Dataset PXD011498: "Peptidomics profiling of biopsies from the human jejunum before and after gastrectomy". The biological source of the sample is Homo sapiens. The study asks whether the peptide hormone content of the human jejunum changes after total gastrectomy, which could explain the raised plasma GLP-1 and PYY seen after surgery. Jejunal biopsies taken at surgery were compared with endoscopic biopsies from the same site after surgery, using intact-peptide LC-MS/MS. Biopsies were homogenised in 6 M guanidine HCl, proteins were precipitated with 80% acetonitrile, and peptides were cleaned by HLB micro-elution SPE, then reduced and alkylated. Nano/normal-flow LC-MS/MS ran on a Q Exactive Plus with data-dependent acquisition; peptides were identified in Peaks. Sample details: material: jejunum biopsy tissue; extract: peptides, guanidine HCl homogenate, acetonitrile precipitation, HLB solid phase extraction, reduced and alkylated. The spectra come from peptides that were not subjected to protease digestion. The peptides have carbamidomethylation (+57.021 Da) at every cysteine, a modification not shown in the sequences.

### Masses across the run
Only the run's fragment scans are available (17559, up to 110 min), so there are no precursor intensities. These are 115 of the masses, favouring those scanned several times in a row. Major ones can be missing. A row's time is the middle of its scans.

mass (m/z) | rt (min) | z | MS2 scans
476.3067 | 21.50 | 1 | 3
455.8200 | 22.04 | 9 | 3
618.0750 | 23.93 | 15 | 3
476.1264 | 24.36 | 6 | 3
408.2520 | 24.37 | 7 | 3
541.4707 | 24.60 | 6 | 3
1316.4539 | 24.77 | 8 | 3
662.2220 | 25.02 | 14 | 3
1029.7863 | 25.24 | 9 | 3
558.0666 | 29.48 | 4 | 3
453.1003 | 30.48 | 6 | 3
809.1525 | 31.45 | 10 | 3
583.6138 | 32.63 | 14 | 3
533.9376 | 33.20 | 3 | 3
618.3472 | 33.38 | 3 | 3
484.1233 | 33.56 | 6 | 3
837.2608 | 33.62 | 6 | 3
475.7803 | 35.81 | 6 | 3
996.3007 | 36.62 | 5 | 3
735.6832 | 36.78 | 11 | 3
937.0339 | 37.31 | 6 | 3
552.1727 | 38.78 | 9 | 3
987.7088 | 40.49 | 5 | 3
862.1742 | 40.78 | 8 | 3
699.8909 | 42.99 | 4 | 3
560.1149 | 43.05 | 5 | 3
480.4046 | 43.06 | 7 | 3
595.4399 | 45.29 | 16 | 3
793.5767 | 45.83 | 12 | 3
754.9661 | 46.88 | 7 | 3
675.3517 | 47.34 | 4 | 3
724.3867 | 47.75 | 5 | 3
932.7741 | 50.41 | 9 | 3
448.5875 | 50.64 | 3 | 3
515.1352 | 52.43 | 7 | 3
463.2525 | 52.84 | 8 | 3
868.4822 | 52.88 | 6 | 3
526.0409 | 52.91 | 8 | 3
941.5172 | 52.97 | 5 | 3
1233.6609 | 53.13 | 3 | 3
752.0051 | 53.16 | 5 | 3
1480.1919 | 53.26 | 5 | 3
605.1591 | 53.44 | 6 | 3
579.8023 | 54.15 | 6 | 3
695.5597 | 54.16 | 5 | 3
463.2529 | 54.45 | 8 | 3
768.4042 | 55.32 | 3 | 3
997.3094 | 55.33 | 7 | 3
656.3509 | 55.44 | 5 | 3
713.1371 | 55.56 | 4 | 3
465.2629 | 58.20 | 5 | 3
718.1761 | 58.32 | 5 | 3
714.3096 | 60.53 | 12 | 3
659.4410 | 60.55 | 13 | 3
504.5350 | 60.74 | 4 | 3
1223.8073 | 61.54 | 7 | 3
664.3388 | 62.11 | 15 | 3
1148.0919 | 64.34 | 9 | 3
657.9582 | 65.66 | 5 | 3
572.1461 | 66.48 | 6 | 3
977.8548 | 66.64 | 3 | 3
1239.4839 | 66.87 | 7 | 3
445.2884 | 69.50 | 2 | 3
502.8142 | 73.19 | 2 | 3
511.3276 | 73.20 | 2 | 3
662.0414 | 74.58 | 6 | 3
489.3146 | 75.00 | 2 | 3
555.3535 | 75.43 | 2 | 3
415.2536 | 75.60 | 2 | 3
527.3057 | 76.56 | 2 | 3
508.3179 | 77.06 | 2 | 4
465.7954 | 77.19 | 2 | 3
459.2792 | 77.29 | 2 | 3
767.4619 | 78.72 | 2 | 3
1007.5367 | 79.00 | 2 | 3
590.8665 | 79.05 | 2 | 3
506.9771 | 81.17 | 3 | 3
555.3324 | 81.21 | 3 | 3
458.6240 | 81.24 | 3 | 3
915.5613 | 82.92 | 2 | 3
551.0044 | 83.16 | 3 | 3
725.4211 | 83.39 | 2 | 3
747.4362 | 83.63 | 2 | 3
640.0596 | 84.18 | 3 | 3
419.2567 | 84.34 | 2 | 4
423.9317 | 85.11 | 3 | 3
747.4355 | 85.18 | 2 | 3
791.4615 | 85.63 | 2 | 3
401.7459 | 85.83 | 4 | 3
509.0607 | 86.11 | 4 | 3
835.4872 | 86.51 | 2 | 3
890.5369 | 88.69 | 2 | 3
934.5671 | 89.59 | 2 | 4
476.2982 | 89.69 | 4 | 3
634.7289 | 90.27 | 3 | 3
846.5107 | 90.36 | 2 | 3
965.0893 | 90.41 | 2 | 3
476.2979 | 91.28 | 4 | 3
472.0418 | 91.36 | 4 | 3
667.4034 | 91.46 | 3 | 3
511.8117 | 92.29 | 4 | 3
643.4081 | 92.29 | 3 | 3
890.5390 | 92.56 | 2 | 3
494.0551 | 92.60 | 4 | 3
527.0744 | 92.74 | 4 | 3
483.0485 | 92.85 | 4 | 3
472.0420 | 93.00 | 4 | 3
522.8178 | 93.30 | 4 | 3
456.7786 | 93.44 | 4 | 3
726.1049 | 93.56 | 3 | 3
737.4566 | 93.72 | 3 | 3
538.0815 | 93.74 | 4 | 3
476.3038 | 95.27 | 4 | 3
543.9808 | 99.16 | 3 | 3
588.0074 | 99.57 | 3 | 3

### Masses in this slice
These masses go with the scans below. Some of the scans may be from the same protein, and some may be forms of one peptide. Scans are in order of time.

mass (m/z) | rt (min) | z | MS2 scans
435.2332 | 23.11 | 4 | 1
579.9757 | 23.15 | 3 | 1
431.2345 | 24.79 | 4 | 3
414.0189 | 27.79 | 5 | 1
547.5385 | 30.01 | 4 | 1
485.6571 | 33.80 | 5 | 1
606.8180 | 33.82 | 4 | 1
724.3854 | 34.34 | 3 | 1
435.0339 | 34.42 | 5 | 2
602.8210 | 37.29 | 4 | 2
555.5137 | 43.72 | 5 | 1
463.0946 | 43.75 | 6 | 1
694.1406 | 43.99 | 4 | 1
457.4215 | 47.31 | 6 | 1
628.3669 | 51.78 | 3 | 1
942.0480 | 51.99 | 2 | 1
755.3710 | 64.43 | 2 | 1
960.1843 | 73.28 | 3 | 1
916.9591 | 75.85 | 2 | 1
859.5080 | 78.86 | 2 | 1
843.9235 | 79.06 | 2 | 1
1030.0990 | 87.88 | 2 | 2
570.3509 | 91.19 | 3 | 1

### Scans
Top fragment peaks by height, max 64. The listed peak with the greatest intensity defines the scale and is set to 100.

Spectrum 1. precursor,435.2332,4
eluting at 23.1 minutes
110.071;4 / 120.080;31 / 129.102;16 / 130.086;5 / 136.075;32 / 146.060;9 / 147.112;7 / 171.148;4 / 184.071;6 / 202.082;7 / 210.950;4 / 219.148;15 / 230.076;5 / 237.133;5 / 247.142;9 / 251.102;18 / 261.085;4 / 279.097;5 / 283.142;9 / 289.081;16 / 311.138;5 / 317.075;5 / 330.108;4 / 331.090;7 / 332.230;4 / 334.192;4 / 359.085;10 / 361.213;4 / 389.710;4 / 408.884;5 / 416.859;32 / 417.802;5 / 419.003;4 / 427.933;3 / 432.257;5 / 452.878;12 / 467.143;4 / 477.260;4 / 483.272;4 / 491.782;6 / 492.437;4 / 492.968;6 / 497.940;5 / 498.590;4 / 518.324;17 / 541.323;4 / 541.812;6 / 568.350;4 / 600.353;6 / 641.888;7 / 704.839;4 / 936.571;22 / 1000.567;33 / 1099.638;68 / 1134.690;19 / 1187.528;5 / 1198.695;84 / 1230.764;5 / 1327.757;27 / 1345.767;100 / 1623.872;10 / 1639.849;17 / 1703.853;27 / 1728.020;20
Match: NDYFVVHM[+15.9949]KQKGKK
Posterior probability: 0.99
Source protein: Protein S100-A10 (S100A10, P60903)
Fragment assignments:
m/z 147.112: y1
m/z 332.230: y3
m/z 432.257: y7++
m/z 1000.567: y8
m/z 334.192: y8+++
m/z 1099.638: y9
m/z 1198.695: y10
m/z 1345.767: y11
m/z 1623.872: y13
m/z 230.076: b2
m/z 129.102: y1-H2O
m/z 130.086: y1-NH3
m/z 936.571: y8-CH4SO
m/z 541.812: y9-NH3++
m/z 202.082: a2
m/z 219.148: internal FV-CO
m/z 237.133: internal VH
m/z 247.142: internal FV
m/z 251.102: internal DY-CO
m/z 279.097: internal DY
m/z 283.142: internal YF-CO
m/z 311.138: internal YF
m/z 483.272: internal FVVH
m/z 110.071: immonium H
m/z 120.080: immonium F
m/z 136.075: immonium Y

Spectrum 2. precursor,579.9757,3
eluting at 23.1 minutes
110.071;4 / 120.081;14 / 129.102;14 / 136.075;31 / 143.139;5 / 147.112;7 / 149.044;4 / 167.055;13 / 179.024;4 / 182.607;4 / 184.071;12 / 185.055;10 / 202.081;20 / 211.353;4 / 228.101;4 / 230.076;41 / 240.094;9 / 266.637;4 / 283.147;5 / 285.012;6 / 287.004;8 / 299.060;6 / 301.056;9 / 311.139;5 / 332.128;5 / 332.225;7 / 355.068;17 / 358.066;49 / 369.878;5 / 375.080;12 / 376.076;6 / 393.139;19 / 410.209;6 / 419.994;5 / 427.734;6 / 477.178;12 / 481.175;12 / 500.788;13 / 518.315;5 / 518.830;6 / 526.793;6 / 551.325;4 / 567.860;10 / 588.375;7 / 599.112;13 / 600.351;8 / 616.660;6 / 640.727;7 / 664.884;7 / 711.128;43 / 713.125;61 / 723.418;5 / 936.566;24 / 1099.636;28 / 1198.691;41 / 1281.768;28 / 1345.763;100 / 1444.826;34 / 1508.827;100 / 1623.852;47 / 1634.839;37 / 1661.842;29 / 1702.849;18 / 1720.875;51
Same neutral mass as scan 1, at another charge and at about the same time. Recurring here: that scan's b2, y1, y3, y9, y10, y11 and y13.
Match: NDYFVVHM[+15.9949]KQKGKK
Posterior probability: 0.99
Source protein: Protein S100-A10 (S100A10, P60903)
Fragment assignments:
m/z 147.112: y1
m/z 332.225: y3
m/z 588.375: y5
m/z 500.788: y8++
m/z 1099.636: y9
m/z 1198.691: y10
m/z 1345.763: y11
m/z 1508.827: y12
m/z 1623.852: y13
m/z 230.076: b2
m/z 393.139: b3
m/z 129.102: y1-H2O
m/z 936.566: y8-CH4SO
m/z 1281.768: y11-CH4SO
m/z 664.884: y11-NH3++
m/z 1444.826: y12-CH4SO
m/z 202.081: a2
m/z 311.139: internal YF
m/z 110.071: immonium H
m/z 120.081: immonium F
m/z 136.075: immonium Y

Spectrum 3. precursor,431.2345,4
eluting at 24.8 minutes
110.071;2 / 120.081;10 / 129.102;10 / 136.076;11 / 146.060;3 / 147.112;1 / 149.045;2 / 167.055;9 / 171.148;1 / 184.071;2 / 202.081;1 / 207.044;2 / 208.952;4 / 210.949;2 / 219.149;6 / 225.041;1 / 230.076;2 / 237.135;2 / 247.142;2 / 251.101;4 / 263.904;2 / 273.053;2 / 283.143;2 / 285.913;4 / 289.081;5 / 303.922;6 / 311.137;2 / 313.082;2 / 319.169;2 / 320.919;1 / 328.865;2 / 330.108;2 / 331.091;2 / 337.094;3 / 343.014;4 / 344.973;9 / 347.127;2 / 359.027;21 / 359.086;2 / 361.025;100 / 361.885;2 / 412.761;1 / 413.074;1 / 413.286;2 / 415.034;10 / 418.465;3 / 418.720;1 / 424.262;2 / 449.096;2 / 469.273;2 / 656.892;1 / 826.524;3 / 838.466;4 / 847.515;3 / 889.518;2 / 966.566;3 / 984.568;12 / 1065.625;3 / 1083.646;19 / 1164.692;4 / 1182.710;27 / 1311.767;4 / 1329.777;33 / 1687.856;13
Compared with scan 1, this peptide measures about 15.99 Da lighter. Shared peaks include that scan's b2 and y1. Moved by the same mass, divided by the ion's charge: scan 1's y7++ to 424.262, y8 to 984.568, y8+++ to 328.865, y9 to 1083.646, y10 to 1182.710.
Match: NDYFVVHMKQKGKK
Posterior probability: 0.99
Source protein: Protein S100-A10 (S100A10, P60903)
Fragment assignments:
m/z 147.112: y1
m/z 847.515: y7
m/z 424.262: y7++
m/z 984.568: y8
m/z 328.865: y8+++
m/z 1083.646: y9
m/z 361.885: y9+++
m/z 1182.710: y10
m/z 1329.777: y11
m/z 230.076: b2
m/z 129.102: y1-H2O
m/z 202.081: a2
m/z 110.071: immonium H
m/z 120.081: immonium F
m/z 136.076: immonium Y

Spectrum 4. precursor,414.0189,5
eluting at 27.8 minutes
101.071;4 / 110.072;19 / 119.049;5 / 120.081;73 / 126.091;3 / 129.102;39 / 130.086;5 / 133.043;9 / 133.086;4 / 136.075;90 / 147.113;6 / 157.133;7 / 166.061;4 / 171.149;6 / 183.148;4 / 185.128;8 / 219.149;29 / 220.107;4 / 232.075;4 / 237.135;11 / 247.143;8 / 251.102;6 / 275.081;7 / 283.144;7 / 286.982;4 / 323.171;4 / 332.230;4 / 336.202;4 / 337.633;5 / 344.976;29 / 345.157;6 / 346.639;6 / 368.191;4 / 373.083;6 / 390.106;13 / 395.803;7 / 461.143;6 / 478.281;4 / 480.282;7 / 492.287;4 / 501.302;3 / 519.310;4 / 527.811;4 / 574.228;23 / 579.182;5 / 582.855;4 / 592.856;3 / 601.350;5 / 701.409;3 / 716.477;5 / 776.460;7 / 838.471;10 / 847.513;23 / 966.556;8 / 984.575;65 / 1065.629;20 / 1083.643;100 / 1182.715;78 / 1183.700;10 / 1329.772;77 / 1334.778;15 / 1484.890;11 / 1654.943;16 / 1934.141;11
Against scan 3, the neutral mass is about 344.15 Da heavier. The peaks in common include that scan's y1, y7, y8, y9, y10 and y11. Moved by the same mass: that scan's b2 to 574.228 (b5 here).
Match: IACNDYFVVHMKQKGKK
Posterior probability: 0.99
Source protein: Protein S100-A10 (S100A10, P60903)
Fragment assignments:
m/z 147.113: y1
m/z 332.230: y3
m/z 716.477: y6
m/z 847.513: y7
m/z 984.575: y8
m/z 1083.643: y9
m/z 1182.715: y10
m/z 1329.772: y11
m/z 185.128: b2
m/z 345.157: b3
m/z 574.228: b5
m/z 129.102: y1-H2O
m/z 130.086: y1-NH3
m/z 157.133: a2
m/z 219.149: internal FV-CO
m/z 232.075: internal AC
m/z 237.135: internal VH
m/z 247.143: internal FV
m/z 275.081: internal CN
m/z 336.202: internal VVH
m/z 390.106: internal CND
m/z 461.143: internal ACND
m/z 101.071: immonium Q
m/z 110.072: immonium H
m/z 120.081: immonium F
m/z 133.043: immonium C(cam)
m/z 136.075: immonium Y

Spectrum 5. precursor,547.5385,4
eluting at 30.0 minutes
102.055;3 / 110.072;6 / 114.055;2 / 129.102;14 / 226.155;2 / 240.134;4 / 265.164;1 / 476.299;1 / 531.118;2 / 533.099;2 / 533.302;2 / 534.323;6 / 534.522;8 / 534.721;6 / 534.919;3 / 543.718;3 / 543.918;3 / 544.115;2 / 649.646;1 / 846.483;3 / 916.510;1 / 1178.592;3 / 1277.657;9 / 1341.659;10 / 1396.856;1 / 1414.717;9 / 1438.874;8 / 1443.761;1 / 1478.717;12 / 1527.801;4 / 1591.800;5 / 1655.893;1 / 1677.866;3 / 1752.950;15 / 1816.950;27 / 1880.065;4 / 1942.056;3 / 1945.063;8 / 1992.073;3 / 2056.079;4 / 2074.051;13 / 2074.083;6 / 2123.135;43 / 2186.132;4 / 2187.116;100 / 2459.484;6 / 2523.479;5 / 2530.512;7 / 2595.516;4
Match: [+42.0106]-AEKPKLHYSNIRGRM[+15.9949]ESI
Posterior probability: 0.90
Source protein: Glutathione S-transferase A2 (GSTA2, P09210)
Fragment assignments:
m/z 1178.592: y10
m/z 1341.659: y11
m/z 1478.717: y12
m/z 1591.800: y13
m/z 1816.950: y15
m/z 2074.083: y17
m/z 114.055: b1
m/z 846.483: b7
m/z 1277.657: y11-CH4SO
m/z 1414.717: y12-CH4SO
m/z 1527.801: y13-CH4SO
m/z 1655.893: y14-CH4SO
m/z 1752.950: y15-CH4SO
m/z 476.299: internal PKLH
m/z 102.055: immonium E
m/z 110.072: immonium H

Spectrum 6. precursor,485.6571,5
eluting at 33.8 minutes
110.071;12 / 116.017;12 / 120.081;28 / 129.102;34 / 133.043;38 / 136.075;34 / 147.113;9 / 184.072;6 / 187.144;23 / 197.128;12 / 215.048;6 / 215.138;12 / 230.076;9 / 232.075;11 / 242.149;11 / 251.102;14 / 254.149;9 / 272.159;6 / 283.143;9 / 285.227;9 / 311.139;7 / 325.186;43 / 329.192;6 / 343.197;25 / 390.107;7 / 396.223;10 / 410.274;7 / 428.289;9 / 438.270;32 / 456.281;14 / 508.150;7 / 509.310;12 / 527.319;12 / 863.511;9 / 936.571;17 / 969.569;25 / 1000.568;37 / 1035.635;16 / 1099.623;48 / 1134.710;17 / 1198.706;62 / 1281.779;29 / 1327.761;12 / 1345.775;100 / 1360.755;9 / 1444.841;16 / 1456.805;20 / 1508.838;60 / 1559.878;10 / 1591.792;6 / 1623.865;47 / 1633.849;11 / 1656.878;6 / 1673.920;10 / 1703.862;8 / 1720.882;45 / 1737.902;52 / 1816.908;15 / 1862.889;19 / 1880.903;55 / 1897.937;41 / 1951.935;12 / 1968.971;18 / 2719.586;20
Against scan 2, this peptide measures about 686.34 Da heavier. Recurring here: that scan's y1, y10, y11, y12 and y13.
Match: AGLTIACNDYFVVHM[+15.9949]KQKGKK
Posterior probability: 0.99
Source protein: Protein S100-A10 (S100A10, P60903)
Fragment assignments:
m/z 147.113: y1
m/z 863.511: y7
m/z 1000.568: y8
m/z 1198.706: y10
m/z 1345.775: y11
m/z 1508.838: y12
m/z 1623.865: y13
m/z 1737.902: y14
m/z 1897.937: y15
m/z 1968.971: y16
m/z 242.149: b3
m/z 343.197: b4
m/z 456.281: b5
m/z 527.319: b6
m/z 129.102: y1-H2O
m/z 936.571: y8-CH4SO
m/z 1035.635: y9-CH4SO
m/z 1134.710: y10-CH4SO
m/z 1281.779: y11-CH4SO
m/z 1444.841: y12-CH4SO
m/z 1720.882: y14-NH3
m/z 1880.903: y15-NH3
m/z 1951.935: y16-NH3
m/z 325.186: b4-H2O
m/z 438.270: b5-H2O
m/z 509.310: b6-H2O
m/z 428.289: a5
m/z 187.144: internal LT-CO
m/z 197.128: internal LT-H2O
m/z 215.138: internal LT
m/z 230.076: internal ND
m/z 232.075: internal AC
m/z 254.149: internal GLT-H2O
m/z 272.159: internal GLT
m/z 283.143: internal YF-CO
m/z 311.139: internal YF
m/z 390.107: internal CND
m/z 110.071: immonium H
m/z 120.081: immonium F
m/z 133.043: immonium C(cam)
m/z 136.075: immonium Y

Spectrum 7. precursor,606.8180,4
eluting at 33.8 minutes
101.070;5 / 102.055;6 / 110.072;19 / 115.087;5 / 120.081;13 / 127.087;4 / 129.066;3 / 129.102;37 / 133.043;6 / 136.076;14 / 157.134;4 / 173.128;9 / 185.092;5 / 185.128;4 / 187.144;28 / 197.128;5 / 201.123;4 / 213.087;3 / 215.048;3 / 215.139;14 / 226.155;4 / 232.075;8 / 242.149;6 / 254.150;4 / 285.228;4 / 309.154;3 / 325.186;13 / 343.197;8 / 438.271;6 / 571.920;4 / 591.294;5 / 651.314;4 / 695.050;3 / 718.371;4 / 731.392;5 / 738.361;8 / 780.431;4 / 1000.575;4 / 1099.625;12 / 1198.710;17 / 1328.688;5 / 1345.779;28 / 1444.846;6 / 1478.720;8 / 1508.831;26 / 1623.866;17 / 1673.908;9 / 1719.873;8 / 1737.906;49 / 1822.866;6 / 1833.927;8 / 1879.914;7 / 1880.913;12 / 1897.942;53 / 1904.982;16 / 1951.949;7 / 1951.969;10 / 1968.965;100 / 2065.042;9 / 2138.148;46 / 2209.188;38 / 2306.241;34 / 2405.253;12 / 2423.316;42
The same neutral mass as scan 6, in a different charge state and at about the same time. Shared peaks include scan 6's y8, y10, y11, y12, y13, y14, y15 and y16.
Match: AGLTIACNDYFVVHM[+15.9949]KQKGKK
Posterior probability: 0.99
Source protein: Protein S100-A10 (S100A10, P60903)
Fragment assignments:
m/z 1000.575: y8
m/z 1099.625: y9
m/z 1198.710: y10
m/z 1345.779: y11
m/z 1508.831: y12
m/z 1623.866: y13
m/z 1737.906: y14
m/z 1897.942: y15
m/z 1968.965: y16
m/z 129.066: b2
m/z 242.149: b3
m/z 343.197: b4
m/z 129.102: y1-H2O
m/z 1444.846: y12-CH4SO
m/z 1673.908: y14-CH4SO
m/z 1879.914: y15-H2O
m/z 1880.913: y15-NH3
m/z 1904.982: y16-CH4SO
m/z 1951.949: y16-NH3
m/z 2065.042: y17-NH3
m/z 325.186: b4-H2O
m/z 438.271: b5-H2O
m/z 101.070: a2
m/z 157.134: internal IA-CO
m/z 185.128: internal IA
m/z 187.144: internal LT-CO
m/z 197.128: internal LT-H2O
m/z 215.139: internal LT
m/z 232.075: internal AC
m/z 110.072: immonium H
m/z 120.081: immonium F
m/z 133.043: immonium C(cam)
m/z 136.076: immonium Y

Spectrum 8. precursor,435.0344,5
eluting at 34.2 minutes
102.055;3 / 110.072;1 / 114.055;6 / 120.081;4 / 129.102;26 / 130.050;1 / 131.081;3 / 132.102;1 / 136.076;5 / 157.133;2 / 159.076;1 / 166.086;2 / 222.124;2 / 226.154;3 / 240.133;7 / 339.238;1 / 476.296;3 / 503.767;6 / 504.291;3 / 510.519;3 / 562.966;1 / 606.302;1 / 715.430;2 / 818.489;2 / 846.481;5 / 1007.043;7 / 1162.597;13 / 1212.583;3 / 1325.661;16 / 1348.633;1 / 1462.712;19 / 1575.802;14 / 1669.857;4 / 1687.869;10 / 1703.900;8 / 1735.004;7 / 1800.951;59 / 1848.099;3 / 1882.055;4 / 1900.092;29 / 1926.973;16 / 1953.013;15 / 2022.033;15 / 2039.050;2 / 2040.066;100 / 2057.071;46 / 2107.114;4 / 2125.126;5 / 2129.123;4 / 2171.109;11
Against scan 5, the neutral mass is about 15.99 Da lighter. Shared peaks include scan 5's b1 and b7. Shifted by that mass: scan 5's y10 to 1162.597, y11 to 1325.661, y12 to 1462.712, y13 to 1575.802, y15 to 1800.951.
Match: [+42.0106]-AEKPKLHYSNIRGRMESI
Posterior probability: 0.99
Source protein: Glutathione S-transferase A2 (GSTA2, P09210)
Fragment assignments:
m/z 132.102: y1
m/z 1162.597: y10
m/z 1325.661: y11
m/z 1462.712: y12
m/z 1575.802: y13
m/z 1703.900: y14
m/z 1800.951: y15
m/z 114.055: b1
m/z 846.481: b7
m/z 1953.013: b16
m/z 2022.033: b17-H2O
m/z 818.489: a7
m/z 226.154: internal KP
m/z 339.238: internal PKL
m/z 476.296: internal PKLH
m/z 102.055: immonium E
m/z 110.072: immonium H
m/z 136.076: immonium Y

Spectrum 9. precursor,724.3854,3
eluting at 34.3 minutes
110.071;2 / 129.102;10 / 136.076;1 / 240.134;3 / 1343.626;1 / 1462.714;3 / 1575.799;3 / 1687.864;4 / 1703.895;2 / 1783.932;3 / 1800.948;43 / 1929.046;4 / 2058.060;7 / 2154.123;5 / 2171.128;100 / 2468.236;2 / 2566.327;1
Same neutral mass as scan 8, in a different charge state and at about the same time. Shared peaks include that scan's y12, y13, y14 and y15.
Match: [+42.0106]-AEKPKLHYSNIRGRMESI
Posterior probability: 0.90
Source protein: Glutathione S-transferase A2 (GSTA2, P09210)
Fragment assignments:
m/z 1462.714: y12
m/z 1575.799: y13
m/z 1703.895: y14
m/z 1800.948: y15
m/z 1929.046: y16
m/z 1783.932: y15-NH3
m/z 2171.128: precursor
m/z 110.071: immonium H
m/z 136.076: immonium Y

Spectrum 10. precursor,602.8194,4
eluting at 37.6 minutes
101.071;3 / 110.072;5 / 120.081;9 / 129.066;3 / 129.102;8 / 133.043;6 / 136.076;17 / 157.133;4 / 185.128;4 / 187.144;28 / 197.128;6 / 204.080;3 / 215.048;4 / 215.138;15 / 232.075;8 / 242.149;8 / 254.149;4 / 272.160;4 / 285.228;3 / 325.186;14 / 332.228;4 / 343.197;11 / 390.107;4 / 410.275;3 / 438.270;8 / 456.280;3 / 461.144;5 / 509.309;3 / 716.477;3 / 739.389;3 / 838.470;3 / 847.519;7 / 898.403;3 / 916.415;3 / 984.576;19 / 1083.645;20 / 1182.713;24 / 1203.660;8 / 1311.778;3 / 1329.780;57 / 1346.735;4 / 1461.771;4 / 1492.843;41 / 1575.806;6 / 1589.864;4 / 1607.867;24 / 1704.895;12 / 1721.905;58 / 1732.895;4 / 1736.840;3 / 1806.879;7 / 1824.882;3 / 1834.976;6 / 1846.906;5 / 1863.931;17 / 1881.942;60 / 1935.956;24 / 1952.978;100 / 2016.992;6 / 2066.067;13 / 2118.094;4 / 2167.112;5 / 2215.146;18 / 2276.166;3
Compared with scan 7, this peptide measures about 15.99 Da lighter. The peaks in common include that scan's b2, b3 and b4. Moved by the same mass: scan 7's y8 to 984.576, y9 to 1083.645, y10 to 1182.713, y11 to 1329.780, y12 to 1492.843.
Match: AGLTIACNDYFVVHMKQKGKK
Posterior probability: 0.99
Source protein: Protein S100-A10 (S100A10, P60903)
Fragment assignments:
m/z 332.228: y3
m/z 716.477: y6
m/z 847.519: y7
m/z 984.576: y8
m/z 1083.645: y9
m/z 1182.713: y10
m/z 1329.780: y11
m/z 1492.843: y12
m/z 1607.867: y13
m/z 1721.905: y14
m/z 1881.942: y15
m/z 1952.978: y16
m/z 2066.067: y17
m/z 2167.112: y18
m/z 129.066: b2
m/z 242.149: b3
m/z 343.197: b4
m/z 456.280: b5
m/z 916.415: b9
m/z 129.102: y1-H2O
m/z 1589.864: y13-H2O
m/z 1704.895: y14-NH3
m/z 1863.931: y15-H2O
m/z 1935.956: y16-NH3
m/z 325.186: b4-H2O
m/z 438.270: b5-H2O
m/z 509.309: b6-H2O
m/z 898.403: b9-H2O
m/z 101.071: a2
m/z 157.133: internal IA-CO
m/z 185.128: internal IA
m/z 187.144: internal LT-CO
m/z 197.128: internal LT-H2O
m/z 204.080: internal AC-CO
m/z 215.138: internal LT
m/z 232.075: internal AC
m/z 254.149: internal GLT-H2O
m/z 272.160: internal GLT
m/z 390.107: internal CND
m/z 461.144: internal ACND
m/z 110.072: immonium H
m/z 120.081: immonium F
m/z 133.043: immonium C(cam)
m/z 136.076: immonium Y

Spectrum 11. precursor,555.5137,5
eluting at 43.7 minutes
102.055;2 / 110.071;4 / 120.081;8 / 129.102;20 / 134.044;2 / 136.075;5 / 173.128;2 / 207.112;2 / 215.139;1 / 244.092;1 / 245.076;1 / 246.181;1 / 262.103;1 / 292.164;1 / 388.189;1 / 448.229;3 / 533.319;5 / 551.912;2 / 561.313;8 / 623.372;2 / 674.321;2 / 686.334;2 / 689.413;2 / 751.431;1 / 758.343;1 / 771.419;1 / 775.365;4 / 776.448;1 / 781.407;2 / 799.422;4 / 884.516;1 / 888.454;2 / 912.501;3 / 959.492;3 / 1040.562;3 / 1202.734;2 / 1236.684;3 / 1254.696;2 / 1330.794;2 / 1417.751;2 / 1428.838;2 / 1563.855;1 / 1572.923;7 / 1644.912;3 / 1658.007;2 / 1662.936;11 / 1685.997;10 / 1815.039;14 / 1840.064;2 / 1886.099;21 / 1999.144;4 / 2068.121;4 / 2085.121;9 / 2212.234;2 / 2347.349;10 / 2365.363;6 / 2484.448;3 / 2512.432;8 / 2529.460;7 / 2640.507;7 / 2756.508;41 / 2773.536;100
Match: RAYGLKSGLKKQELLEALTKHFQD
Posterior probability: 0.99
Source protein: X-ray repair cross-complementing protein 6 (XRCC6, P12956)
Fragment assignments:
m/z 134.044: y1
m/z 262.103: y2
m/z 674.321: y5
m/z 775.365: y6
m/z 388.189: y6++
m/z 888.454: y7
m/z 959.492: y8
m/z 2085.121: y18
m/z 448.229: b4
m/z 561.313: b5
m/z 689.413: b6
m/z 776.448: b7
m/z 1202.734: b11
m/z 1330.794: b12
m/z 1572.923: b14
m/z 1685.997: b15
m/z 1815.039: b16
m/z 1886.099: b17
m/z 1999.144: b18
m/z 2365.363: b21
m/z 2512.432: b22
m/z 2640.507: b23
m/z 244.092: y2-H2O
m/z 245.076: y2-NH3
m/z 758.343: y6-NH3
m/z 2068.121: y18-NH3
m/z 2347.349: b21-H2O
m/z 533.319: a5
m/z 1658.007: a15
m/z 2484.448: a22
m/z 551.912: precursor-H2O^5
m/z 2773.536: precursor
m/z 102.055: immonium E
m/z 110.071: immonium H
m/z 120.081: immonium F
m/z 136.075: immonium Y

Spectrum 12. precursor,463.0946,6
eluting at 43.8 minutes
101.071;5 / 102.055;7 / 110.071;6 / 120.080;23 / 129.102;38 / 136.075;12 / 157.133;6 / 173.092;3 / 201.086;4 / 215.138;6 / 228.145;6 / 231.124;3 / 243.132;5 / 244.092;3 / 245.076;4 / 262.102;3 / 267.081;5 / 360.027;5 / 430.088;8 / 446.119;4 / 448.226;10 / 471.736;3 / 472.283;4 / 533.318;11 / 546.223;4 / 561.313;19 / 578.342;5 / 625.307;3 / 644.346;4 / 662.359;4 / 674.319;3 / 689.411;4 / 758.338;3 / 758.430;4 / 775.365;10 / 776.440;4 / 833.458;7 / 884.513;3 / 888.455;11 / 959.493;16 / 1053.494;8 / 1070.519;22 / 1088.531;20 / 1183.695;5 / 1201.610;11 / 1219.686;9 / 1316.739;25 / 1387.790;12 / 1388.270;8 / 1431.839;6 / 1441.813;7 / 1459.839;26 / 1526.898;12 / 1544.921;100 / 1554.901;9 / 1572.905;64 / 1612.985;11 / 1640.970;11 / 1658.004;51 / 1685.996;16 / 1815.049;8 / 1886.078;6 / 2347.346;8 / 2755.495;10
Same neutral mass as scan 11, at another charge and at about the same time. Recurring here: that scan's b15, b16, b17, y2, y5, y6, y7 and y8.
Match: RAYGLKSGLKKQELLEALTKHFQD
Posterior probability: 0.99
Source protein: X-ray repair cross-complementing protein 6 (XRCC6, P12956)
Fragment assignments:
m/z 262.102: y2
m/z 546.223: y4
m/z 674.319: y5
m/z 775.365: y6
m/z 888.455: y7
m/z 959.493: y8
m/z 1088.531: y9
m/z 1201.610: y10
m/z 228.145: b2
m/z 448.226: b4
m/z 561.313: b5
m/z 689.411: b6
m/z 776.440: b7
m/z 833.458: b8
m/z 1459.839: b13
m/z 1572.905: b14
m/z 1685.996: b15
m/z 1815.049: b16
m/z 1886.078: b17
m/z 244.092: y2-H2O
m/z 245.076: y2-NH3
m/z 758.338: y6-NH3
m/z 471.736: y8-NH3++
m/z 1070.519: y9-H2O
m/z 758.430: b7-H2O
m/z 1441.813: b13-H2O
m/z 1554.901: b14-H2O
m/z 2347.346: b21-H2O
m/z 533.318: a5
m/z 1431.839: a13
m/z 1544.921: a14
m/z 1658.004: a15
m/z 173.092: internal EA-CO
m/z 201.086: internal EA
m/z 215.138: internal LT
m/z 243.132: internal EL
m/z 101.071: immonium Q
m/z 102.055: immonium E
m/z 110.071: immonium H
m/z 120.080: immonium F
m/z 136.075: immonium Y

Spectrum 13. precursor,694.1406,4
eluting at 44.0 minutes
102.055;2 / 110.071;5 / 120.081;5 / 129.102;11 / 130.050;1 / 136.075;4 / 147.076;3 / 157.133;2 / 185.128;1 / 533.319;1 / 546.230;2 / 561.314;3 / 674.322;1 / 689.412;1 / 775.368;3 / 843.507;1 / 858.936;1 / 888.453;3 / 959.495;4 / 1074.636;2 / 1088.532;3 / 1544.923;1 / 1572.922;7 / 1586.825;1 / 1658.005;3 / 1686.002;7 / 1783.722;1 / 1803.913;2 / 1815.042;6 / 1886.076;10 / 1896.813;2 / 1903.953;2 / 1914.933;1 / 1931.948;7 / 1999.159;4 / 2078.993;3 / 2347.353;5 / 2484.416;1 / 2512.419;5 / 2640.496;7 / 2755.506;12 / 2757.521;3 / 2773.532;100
The same neutral mass as scan 11, at another charge and at about the same time. Recurring here: that scan's b17, b18, b22, b23, y5, y6, y7 and y8.
Match: RAYGLKSGLKKQELLEALTKHFQD
Posterior probability: 0.99
Source protein: X-ray repair cross-complementing protein 6 (XRCC6, P12956)
Fragment assignments:
m/z 546.230: y4
m/z 674.322: y5
m/z 775.368: y6
m/z 888.453: y7
m/z 959.495: y8
m/z 1088.532: y9
m/z 561.314: b5
m/z 689.412: b6
m/z 1074.636: b10
m/z 1572.922: b14
m/z 1686.002: b15
m/z 843.507: b15++
m/z 1815.042: b16
m/z 1886.076: b17
m/z 1999.159: b18
m/z 2512.419: b22
m/z 2640.496: b23
m/z 2347.353: b21-H2O
m/z 533.319: a5
m/z 1544.923: a14
m/z 1658.005: a15
m/z 2773.532: precursor
m/z 102.055: immonium E
m/z 110.071: immonium H
m/z 120.081: immonium F
m/z 136.075: immonium Y

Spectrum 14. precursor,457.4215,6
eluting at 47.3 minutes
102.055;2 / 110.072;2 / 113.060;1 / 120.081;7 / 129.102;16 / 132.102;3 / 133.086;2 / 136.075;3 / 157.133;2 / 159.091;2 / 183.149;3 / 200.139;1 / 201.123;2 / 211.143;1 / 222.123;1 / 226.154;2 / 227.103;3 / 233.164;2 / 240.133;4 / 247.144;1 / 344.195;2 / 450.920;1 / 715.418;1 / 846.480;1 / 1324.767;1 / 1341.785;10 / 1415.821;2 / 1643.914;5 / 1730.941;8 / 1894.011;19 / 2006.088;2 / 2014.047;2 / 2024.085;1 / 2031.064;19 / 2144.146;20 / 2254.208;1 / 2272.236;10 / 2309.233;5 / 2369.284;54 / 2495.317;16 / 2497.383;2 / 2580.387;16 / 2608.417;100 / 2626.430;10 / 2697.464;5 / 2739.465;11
Against scan 8, this peptide measures about 568.35 Da heavier. Shared peaks include scan 8's b7 and y1. Shifted by that mass: scan 8's y10 to 1730.941 (y14 here), y11 to 1894.011 (y15 here), y12 to 2031.064 (y16 here), y13 to 2144.146 (y17 here), y14 to 2272.236 (y18 here).
Match: [+42.0106]-AEKPKLHYSNIRGRMESIRWLL
Posterior probability: 0.99
Source protein: Glutathione S-transferase A2 (GSTA2, P09210)
Fragment assignments:
m/z 132.102: y1
m/z 1643.914: y13
m/z 1730.941: y14
m/z 1894.011: y15
m/z 2031.064: y16
m/z 2144.146: y17
m/z 2272.236: y18
m/z 2369.284: y19
m/z 2497.383: y20
m/z 2626.430: y21
m/z 846.480: b7
m/z 2309.233: b19
m/z 2495.317: b20
m/z 2608.417: b21
m/z 2014.047: y16-NH3
m/z 2254.208: y18-H2O
m/z 2580.387: a21
m/z 2739.465: precursor
m/z 201.123: internal SI
m/z 226.154: internal KP
m/z 102.055: immonium E
m/z 110.072: immonium H
m/z 136.075: immonium Y
m/z 159.091: immonium W

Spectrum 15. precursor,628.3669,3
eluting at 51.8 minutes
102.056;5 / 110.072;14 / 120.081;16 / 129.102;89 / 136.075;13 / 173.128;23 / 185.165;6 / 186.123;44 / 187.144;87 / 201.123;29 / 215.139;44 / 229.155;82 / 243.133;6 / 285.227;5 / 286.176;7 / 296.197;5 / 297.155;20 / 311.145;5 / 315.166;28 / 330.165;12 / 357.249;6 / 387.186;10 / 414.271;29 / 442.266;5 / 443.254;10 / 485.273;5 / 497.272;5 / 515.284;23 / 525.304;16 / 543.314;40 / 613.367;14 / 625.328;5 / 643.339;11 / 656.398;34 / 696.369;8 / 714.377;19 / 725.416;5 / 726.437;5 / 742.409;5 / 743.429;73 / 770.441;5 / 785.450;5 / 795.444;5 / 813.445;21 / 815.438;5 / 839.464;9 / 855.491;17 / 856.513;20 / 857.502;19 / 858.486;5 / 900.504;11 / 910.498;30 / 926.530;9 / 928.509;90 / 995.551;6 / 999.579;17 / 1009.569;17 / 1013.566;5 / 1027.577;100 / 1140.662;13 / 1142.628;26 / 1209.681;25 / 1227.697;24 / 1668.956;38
Match: TLAEKLGGSAVISLEGKPL
Posterior probability: 0.99
Source protein: Cofilin-1 (CFL1, P23528)
Fragment assignments:
m/z 229.155: y2
m/z 357.249: y3
m/z 414.271: y4
m/z 743.429: y7
m/z 856.513: y8
m/z 1668.956: y17
m/z 215.139: b2
m/z 286.176: b3
m/z 543.314: b5
m/z 656.398: b6
m/z 770.441: b8
m/z 928.509: b10
m/z 1027.577: b11
m/z 1140.662: b12
m/z 1227.697: b13
m/z 725.416: y7-H2O
m/z 525.304: b5-H2O
m/z 839.464: b9-H2O
m/z 910.498: b10-H2O
m/z 1009.569: b11-H2O
m/z 1209.681: b13-H2O
m/z 187.144: a2
m/z 999.579: a11
m/z 173.128: internal IS-CO
m/z 186.123: internal GK
m/z 201.123: internal IS
m/z 243.133: internal LE
m/z 297.155: internal EGK-H2O
m/z 315.166: internal EGK
m/z 330.165: internal SLE
m/z 387.186: internal SLEG
m/z 442.266: internal LAEK
m/z 102.056: immonium E

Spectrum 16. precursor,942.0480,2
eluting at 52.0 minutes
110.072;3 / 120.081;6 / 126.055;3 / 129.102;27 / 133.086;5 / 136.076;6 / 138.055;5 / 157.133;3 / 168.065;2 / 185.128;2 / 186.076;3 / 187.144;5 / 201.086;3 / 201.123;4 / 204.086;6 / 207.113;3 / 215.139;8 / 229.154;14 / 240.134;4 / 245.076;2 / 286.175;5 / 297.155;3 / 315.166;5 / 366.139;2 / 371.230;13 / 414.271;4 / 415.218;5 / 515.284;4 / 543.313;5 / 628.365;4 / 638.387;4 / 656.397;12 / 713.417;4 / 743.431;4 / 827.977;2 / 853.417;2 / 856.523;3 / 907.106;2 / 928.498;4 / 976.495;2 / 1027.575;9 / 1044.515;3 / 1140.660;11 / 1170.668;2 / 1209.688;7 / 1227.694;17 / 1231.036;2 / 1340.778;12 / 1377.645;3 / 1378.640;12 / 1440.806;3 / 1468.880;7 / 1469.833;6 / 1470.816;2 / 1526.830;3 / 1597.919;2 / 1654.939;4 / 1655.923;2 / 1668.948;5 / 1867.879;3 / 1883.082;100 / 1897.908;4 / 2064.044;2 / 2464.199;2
Same neutral mass as scan 15, in a different charge state and at about the same time. Shared peaks include scan 15's b11, b12, b13, y2, y4, y7, y8 and y17.
Match: TLAEKLGGSAVISLEGKPL
Posterior probability: 0.99
Source protein: Cofilin-1 (CFL1, P23528)
Fragment assignments:
m/z 229.154: y2
m/z 414.271: y4
m/z 743.431: y7
m/z 856.523: y8
m/z 1170.668: y12
m/z 1468.880: y15
m/z 1597.919: y16
m/z 1668.948: y17
m/z 215.139: b2
m/z 286.175: b3
m/z 415.218: b4
m/z 543.313: b5
m/z 656.397: b6
m/z 713.417: b7
m/z 928.498: b10
m/z 1027.575: b11
m/z 1140.660: b12
m/z 1227.694: b13
m/z 1340.778: b14
m/z 1469.833: b15
m/z 1526.830: b16
m/z 1654.939: b17
m/z 827.977: b17++
m/z 638.387: b6-H2O
m/z 1209.688: b13-H2O
m/z 187.144: a2
m/z 1883.082: precursor
m/z 297.155: internal EGK-H2O
m/z 315.166: internal EGK
m/z 371.230: internal EKL

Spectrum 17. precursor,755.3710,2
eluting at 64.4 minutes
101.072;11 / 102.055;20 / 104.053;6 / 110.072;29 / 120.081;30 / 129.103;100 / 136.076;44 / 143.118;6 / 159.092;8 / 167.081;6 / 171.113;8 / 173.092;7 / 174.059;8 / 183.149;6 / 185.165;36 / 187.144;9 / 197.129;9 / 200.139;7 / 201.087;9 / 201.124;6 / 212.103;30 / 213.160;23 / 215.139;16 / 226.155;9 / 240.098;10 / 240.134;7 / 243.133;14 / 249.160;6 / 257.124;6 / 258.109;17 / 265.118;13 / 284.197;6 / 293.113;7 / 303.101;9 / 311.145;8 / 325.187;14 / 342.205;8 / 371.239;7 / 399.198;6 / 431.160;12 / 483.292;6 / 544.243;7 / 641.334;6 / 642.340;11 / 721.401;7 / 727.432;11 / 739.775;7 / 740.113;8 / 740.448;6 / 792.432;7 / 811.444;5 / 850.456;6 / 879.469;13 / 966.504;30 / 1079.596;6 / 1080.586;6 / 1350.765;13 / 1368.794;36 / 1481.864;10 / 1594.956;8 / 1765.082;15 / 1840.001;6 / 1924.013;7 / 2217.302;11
Match: [+42.0106]-MEQLSSANTRFAL
Posterior probability: 0.99
Source protein: Leukocyte elastase inhibitor (SERPINB1, P30740)
Fragment assignments:
m/z 721.401: y6
m/z 792.432: y7
m/z 879.469: y8
m/z 966.504: y9
m/z 174.059: b1
m/z 303.101: b2
m/z 431.160: b3
m/z 544.243: b4
m/z 101.072: immonium Q
m/z 102.055: immonium E
m/z 104.053: immonium M
m/z 120.081: immonium F

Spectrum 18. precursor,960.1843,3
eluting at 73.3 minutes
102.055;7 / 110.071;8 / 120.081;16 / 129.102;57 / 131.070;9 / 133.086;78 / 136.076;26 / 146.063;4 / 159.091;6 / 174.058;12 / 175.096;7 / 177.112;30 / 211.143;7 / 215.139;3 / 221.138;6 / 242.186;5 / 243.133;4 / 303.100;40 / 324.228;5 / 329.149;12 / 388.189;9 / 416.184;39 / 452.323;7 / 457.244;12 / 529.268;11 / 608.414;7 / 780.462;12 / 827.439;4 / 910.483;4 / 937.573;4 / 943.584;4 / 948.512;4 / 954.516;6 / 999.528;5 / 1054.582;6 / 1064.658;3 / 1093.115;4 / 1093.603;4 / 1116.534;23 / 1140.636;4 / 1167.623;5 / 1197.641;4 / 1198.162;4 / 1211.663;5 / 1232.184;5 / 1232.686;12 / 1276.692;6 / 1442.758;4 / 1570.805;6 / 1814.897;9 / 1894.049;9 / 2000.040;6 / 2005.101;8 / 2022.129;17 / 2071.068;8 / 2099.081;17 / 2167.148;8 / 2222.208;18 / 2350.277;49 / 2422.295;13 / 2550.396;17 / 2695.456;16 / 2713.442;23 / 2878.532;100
Match: [+42.0106]-MELIQDTSRPPLEYVKGVPLIKYF
Posterior probability: 0.99
Source protein: Sulfotransferase 1A1 (SULT1A1, P50225) (or a close relative)
Fragment assignments:
m/z 329.149: y2
m/z 457.244: y3
m/z 780.462: y6
m/z 1064.658: y9
m/z 2222.208: y19
m/z 2350.277: y20
m/z 1232.184: y21++
m/z 174.058: b1
m/z 303.100: b2
m/z 416.184: b3
m/z 529.268: b4
m/z 1116.534: b9
m/z 1814.897: b15
m/z 2099.081: b18
m/z 2422.295: b21
m/z 1211.663: b21++
m/z 2550.396: b22
m/z 2713.442: b23
m/z 2695.456: b23-H2O
m/z 146.063: a1
m/z 388.189: a3
m/z 954.516: precursor-NH3+++
m/z 2878.532: precursor
m/z 211.143: internal PL
m/z 215.139: internal EL-CO
m/z 242.186: internal IK
m/z 243.133: internal EL
m/z 324.228: internal PLI
m/z 452.323: internal PLIK
m/z 102.055: immonium E
m/z 120.081: immonium F
m/z 136.076: immonium Y
m/z 1232.686: y21++ 13C

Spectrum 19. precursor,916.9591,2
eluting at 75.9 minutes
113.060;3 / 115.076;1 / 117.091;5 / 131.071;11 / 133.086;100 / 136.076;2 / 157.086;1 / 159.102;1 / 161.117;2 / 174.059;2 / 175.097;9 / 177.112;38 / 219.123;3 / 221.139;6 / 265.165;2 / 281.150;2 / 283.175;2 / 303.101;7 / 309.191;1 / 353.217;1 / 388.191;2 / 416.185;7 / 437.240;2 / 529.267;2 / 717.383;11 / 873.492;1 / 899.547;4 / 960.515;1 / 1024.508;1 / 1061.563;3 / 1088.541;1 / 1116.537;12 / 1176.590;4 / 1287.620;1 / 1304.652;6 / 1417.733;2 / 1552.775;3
Compared with scan 18, the neutral mass is about 1045.63 Da lighter. Shared peaks include that scan's b1, b2, b3, b4 and b9. Shifted by that mass: that scan's y19 to 1176.590 (y10 here), y20 to 1304.652 (y11 here).
Match: [+42.0106]-MELIQDTSRPPLEYV
Posterior probability: 0.99
Source protein: Sulfotransferase 1A1 (SULT1A1, P50225) (or a close relative)
Fragment assignments:
m/z 281.150: y2
m/z 717.383: y6
m/z 873.492: y7
m/z 960.515: y8
m/z 1061.563: y9
m/z 1176.590: y10
m/z 1304.652: y11
m/z 1417.733: y12
m/z 174.059: b1
m/z 303.101: b2
m/z 416.185: b3
m/z 529.267: b4
m/z 1116.537: b9
m/z 1552.775: b13
m/z 1287.620: y11-NH3
m/z 388.191: a3
m/z 1088.541: a9
m/z 437.240: internal PPLE
m/z 136.076: immonium Y

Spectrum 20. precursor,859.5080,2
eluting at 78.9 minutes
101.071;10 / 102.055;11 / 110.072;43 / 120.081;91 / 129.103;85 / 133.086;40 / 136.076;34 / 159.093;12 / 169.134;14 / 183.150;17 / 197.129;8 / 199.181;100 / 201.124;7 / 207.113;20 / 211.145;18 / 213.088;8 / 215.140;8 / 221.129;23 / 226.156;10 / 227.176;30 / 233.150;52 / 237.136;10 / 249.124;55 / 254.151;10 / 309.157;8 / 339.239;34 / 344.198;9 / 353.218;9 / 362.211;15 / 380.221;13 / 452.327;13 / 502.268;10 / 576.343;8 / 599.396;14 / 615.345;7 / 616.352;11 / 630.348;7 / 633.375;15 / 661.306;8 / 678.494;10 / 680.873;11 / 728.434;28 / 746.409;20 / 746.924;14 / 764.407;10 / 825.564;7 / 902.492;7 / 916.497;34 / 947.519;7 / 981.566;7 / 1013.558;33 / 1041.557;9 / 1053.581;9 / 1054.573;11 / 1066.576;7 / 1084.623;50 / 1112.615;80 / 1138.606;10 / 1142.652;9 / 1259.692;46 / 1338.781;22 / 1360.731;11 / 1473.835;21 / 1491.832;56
Match: LIPLKIFEMGPVFTL
Posterior probability: 0.90
Source protein: Cytochrome c oxidase subunit 2 (MT-CO2, P00403)
Fragment assignments:
m/z 233.150: y2
m/z 380.221: y3
m/z 576.343: y5
m/z 764.407: y7
m/z 1491.832: y13
m/z 746.409: y13++
m/z 227.176: b2
m/z 678.494: b6
m/z 825.564: b7
m/z 1142.652: b10
m/z 1338.781: b12
m/z 215.140: y2-H2O
m/z 362.211: y3-H2O
m/z 615.345: y6-H2O
m/z 1473.835: y13-H2O
m/z 199.181: a2
m/z 254.151: internal GPV
m/z 339.239: internal PLK
m/z 344.198: internal PVF
m/z 452.327: internal IPLK
m/z 599.396: internal PLKIF
m/z 728.434: internal PLKIFE
m/z 102.055: immonium E
m/z 120.081: immonium F

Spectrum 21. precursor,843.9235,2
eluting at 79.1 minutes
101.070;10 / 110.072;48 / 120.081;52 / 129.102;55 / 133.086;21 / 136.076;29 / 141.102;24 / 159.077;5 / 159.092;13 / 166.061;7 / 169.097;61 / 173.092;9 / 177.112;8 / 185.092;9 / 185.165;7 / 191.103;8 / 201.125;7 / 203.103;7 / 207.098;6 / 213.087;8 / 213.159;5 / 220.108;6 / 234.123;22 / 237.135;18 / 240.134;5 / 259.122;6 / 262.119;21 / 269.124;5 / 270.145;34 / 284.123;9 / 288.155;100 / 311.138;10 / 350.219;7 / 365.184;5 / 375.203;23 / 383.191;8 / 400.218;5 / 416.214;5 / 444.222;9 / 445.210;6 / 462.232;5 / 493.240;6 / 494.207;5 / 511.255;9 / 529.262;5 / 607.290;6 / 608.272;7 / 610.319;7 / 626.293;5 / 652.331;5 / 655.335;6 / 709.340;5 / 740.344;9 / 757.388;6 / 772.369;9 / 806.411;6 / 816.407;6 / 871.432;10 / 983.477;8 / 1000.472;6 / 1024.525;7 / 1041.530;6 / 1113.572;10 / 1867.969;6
Match: NFLSYFVELGTQPAT
Posterior probability: 0.99
Source protein: Apolipoprotein A-II (APOA2, P02652)
Fragment assignments:
m/z 191.103: y2
m/z 288.155: y3
m/z 416.214: y4
m/z 816.407: y8
m/z 262.119: b2
m/z 375.203: b3
m/z 462.232: b4
m/z 772.369: b6
m/z 871.432: b7
m/z 1000.472: b8
m/z 1113.572: b9
m/z 173.092: y2-H2O
m/z 270.145: y3-H2O
m/z 444.222: b4-H2O
m/z 445.210: b4-NH3
m/z 607.290: b5-H2O
m/z 608.272: b5-NH3
m/z 234.123: a2
m/z 141.102: internal PA-CO
m/z 159.077: internal GT
m/z 169.097: internal PA
m/z 201.125: internal LS
m/z 311.138: internal YF
m/z 400.218: internal LGTQ
m/z 511.255: internal FLSY
m/z 101.070: immonium Q
m/z 120.081: immonium F
m/z 136.076: immonium Y

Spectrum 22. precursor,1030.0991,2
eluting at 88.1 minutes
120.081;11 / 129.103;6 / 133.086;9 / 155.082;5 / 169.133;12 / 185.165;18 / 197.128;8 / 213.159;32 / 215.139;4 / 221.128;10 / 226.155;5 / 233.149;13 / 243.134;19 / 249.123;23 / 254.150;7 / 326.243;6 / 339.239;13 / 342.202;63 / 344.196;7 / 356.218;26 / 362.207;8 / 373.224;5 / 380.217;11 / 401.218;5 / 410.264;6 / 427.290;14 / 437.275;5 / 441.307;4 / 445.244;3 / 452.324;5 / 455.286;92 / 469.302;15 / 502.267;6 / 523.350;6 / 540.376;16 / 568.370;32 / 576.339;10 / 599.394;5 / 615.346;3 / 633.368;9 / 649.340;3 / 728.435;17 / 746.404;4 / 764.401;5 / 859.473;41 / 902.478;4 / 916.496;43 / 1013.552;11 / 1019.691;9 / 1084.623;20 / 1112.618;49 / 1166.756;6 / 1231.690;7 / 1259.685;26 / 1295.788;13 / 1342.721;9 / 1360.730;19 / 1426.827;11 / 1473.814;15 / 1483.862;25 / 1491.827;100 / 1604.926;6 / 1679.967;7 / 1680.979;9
Compared with scan 20, this peptide measures about 341.18 Da heavier. Recurring here: scan 20's y2, y3, y5, y7 and y13. Moved by the same mass: that scan's b2 to 568.370 (b5 here), b6 to 1019.691 (b9 here), b7 to 1166.756 (b10 here), b10 to 1483.862 (b13 here), b12 to 1679.967 (b15 here).
Match: VLELIPLKIFEMGPVFTL
Posterior probability: 0.99
Source protein: Cytochrome c oxidase subunit 2 (MT-CO2, P00403)
Fragment assignments:
m/z 233.149: y2
m/z 380.217: y3
m/z 576.339: y5
m/z 764.401: y7
m/z 1491.827: y13
m/z 1604.926: y14
m/z 213.159: b2
m/z 342.202: b3
m/z 455.286: b4
m/z 568.370: b5
m/z 1019.691: b9
m/z 1166.756: b10
m/z 1295.788: b11
m/z 1426.827: b12
m/z 1483.862: b13
m/z 1679.967: b15
m/z 215.139: y2-H2O
m/z 362.207: y3-H2O
m/z 615.346: y6-H2O
m/z 1473.814: y13-H2O
m/z 437.275: b4-H2O
m/z 185.165: a2
m/z 427.290: a4
m/z 540.376: a5
m/z 155.082: internal GP
m/z 169.133: internal PV-CO
m/z 197.128: internal PV
m/z 221.128: internal FT-CO
m/z 243.134: internal LE
m/z 249.123: internal FT
m/z 254.150: internal GPV
m/z 339.239: internal PLK
m/z 344.196: internal PVF
m/z 356.218: internal LEL
m/z 401.218: internal GPVF
m/z 445.244: internal PVFT
m/z 452.324: internal IPLK
m/z 469.302: internal LELI
m/z 599.394: internal PLKIF
m/z 728.435: internal PLKIFE
m/z 120.081: immonium F
m/z 1680.979: b15 13C

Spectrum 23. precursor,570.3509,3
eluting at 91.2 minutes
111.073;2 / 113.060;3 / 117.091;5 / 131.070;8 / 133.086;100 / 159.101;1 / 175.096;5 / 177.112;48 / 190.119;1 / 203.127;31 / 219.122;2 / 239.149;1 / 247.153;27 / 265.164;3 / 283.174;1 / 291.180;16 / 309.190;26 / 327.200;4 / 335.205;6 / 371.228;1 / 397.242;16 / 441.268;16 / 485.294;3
Match: none found

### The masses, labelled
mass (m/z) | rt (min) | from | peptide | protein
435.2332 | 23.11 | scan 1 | NDYFVVHM[+15.9949]KQKGKK | S100A10
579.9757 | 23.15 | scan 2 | NDYFVVHM[+15.9949]KQKGKK | S100A10
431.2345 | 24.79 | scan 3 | NDYFVVHMKQKGKK | S100A10
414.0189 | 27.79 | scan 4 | IACNDYFVVHMKQKGKK | S100A10
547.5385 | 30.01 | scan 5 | [+42.0106]-AEKPKLHYSNIRGRM[+15.9949]ESI | GSTA2
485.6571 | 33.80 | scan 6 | AGLTIACNDYFVVHM[+15.9949]KQKGKK | S100A10
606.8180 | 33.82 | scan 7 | AGLTIACNDYFVVHM[+15.9949]KQKGKK | S100A10
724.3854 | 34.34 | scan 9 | [+42.0106]-AEKPKLHYSNIRGRMESI | GSTA2
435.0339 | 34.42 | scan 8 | [+42.0106]-AEKPKLHYSNIRGRMESI | GSTA2
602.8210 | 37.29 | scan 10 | AGLTIACNDYFVVHMKQKGKK | S100A10
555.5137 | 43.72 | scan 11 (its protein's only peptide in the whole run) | RAYGLKSGLKKQELLEALTKHFQD | XRCC6 (rests on one peptide)
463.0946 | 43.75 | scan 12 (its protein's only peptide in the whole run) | RAYGLKSGLKKQELLEALTKHFQD | XRCC6 (rests on one peptide)
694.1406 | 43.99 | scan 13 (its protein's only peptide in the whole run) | RAYGLKSGLKKQELLEALTKHFQD | XRCC6 (rests on one peptide)
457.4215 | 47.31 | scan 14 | [+42.0106]-AEKPKLHYSNIRGRMESIRWLL | GSTA2
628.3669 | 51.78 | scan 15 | TLAEKLGGSAVISLEGKPL | CFL1
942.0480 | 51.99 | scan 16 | TLAEKLGGSAVISLEGKPL | CFL1
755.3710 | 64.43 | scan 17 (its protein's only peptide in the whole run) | [+42.0106]-MEQLSSANTRFAL | SERPINB1 (rests on one peptide)
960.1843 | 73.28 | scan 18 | [+42.0106]-MELIQDTSRPPLEYVKGVPLIKYF | SULT1A1 (or a close relative)
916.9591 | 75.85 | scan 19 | [+42.0106]-MELIQDTSRPPLEYV | SULT1A1 (or a close relative)
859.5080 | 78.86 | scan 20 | LIPLKIFEMGPVFTL | MT-CO2
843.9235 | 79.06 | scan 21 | NFLSYFVELGTQPAT | APOA2
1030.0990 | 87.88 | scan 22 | VLELIPLKIFEMGPVFTL | MT-CO2
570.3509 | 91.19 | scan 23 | no label | -

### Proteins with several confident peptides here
- Scans 1, 2, 3, 4, 6, 7 and 10: 3 peptides of Protein S100-A10 (S100A10, P60903). These scans cover residues 77-97 of its 97 residues.
- Scans 5, 8, 9 and 14: 2 peptides of Glutathione S-transferase A2 (GSTA2, P09210). These scans cover residues 2-23 of its 222 residues.
- Scans 18 and 19: 2 peptides of Sulfotransferase 1A1 (SULT1A1, P50225). These scans cover residues 1-24 of its 295 residues. Each could also come from a close relative.
- Scans 20 and 22: 2 peptides of Cytochrome c oxidase subunit 2 (MT-CO2, P00403). These scans cover residues 210-227 of its 227 residues.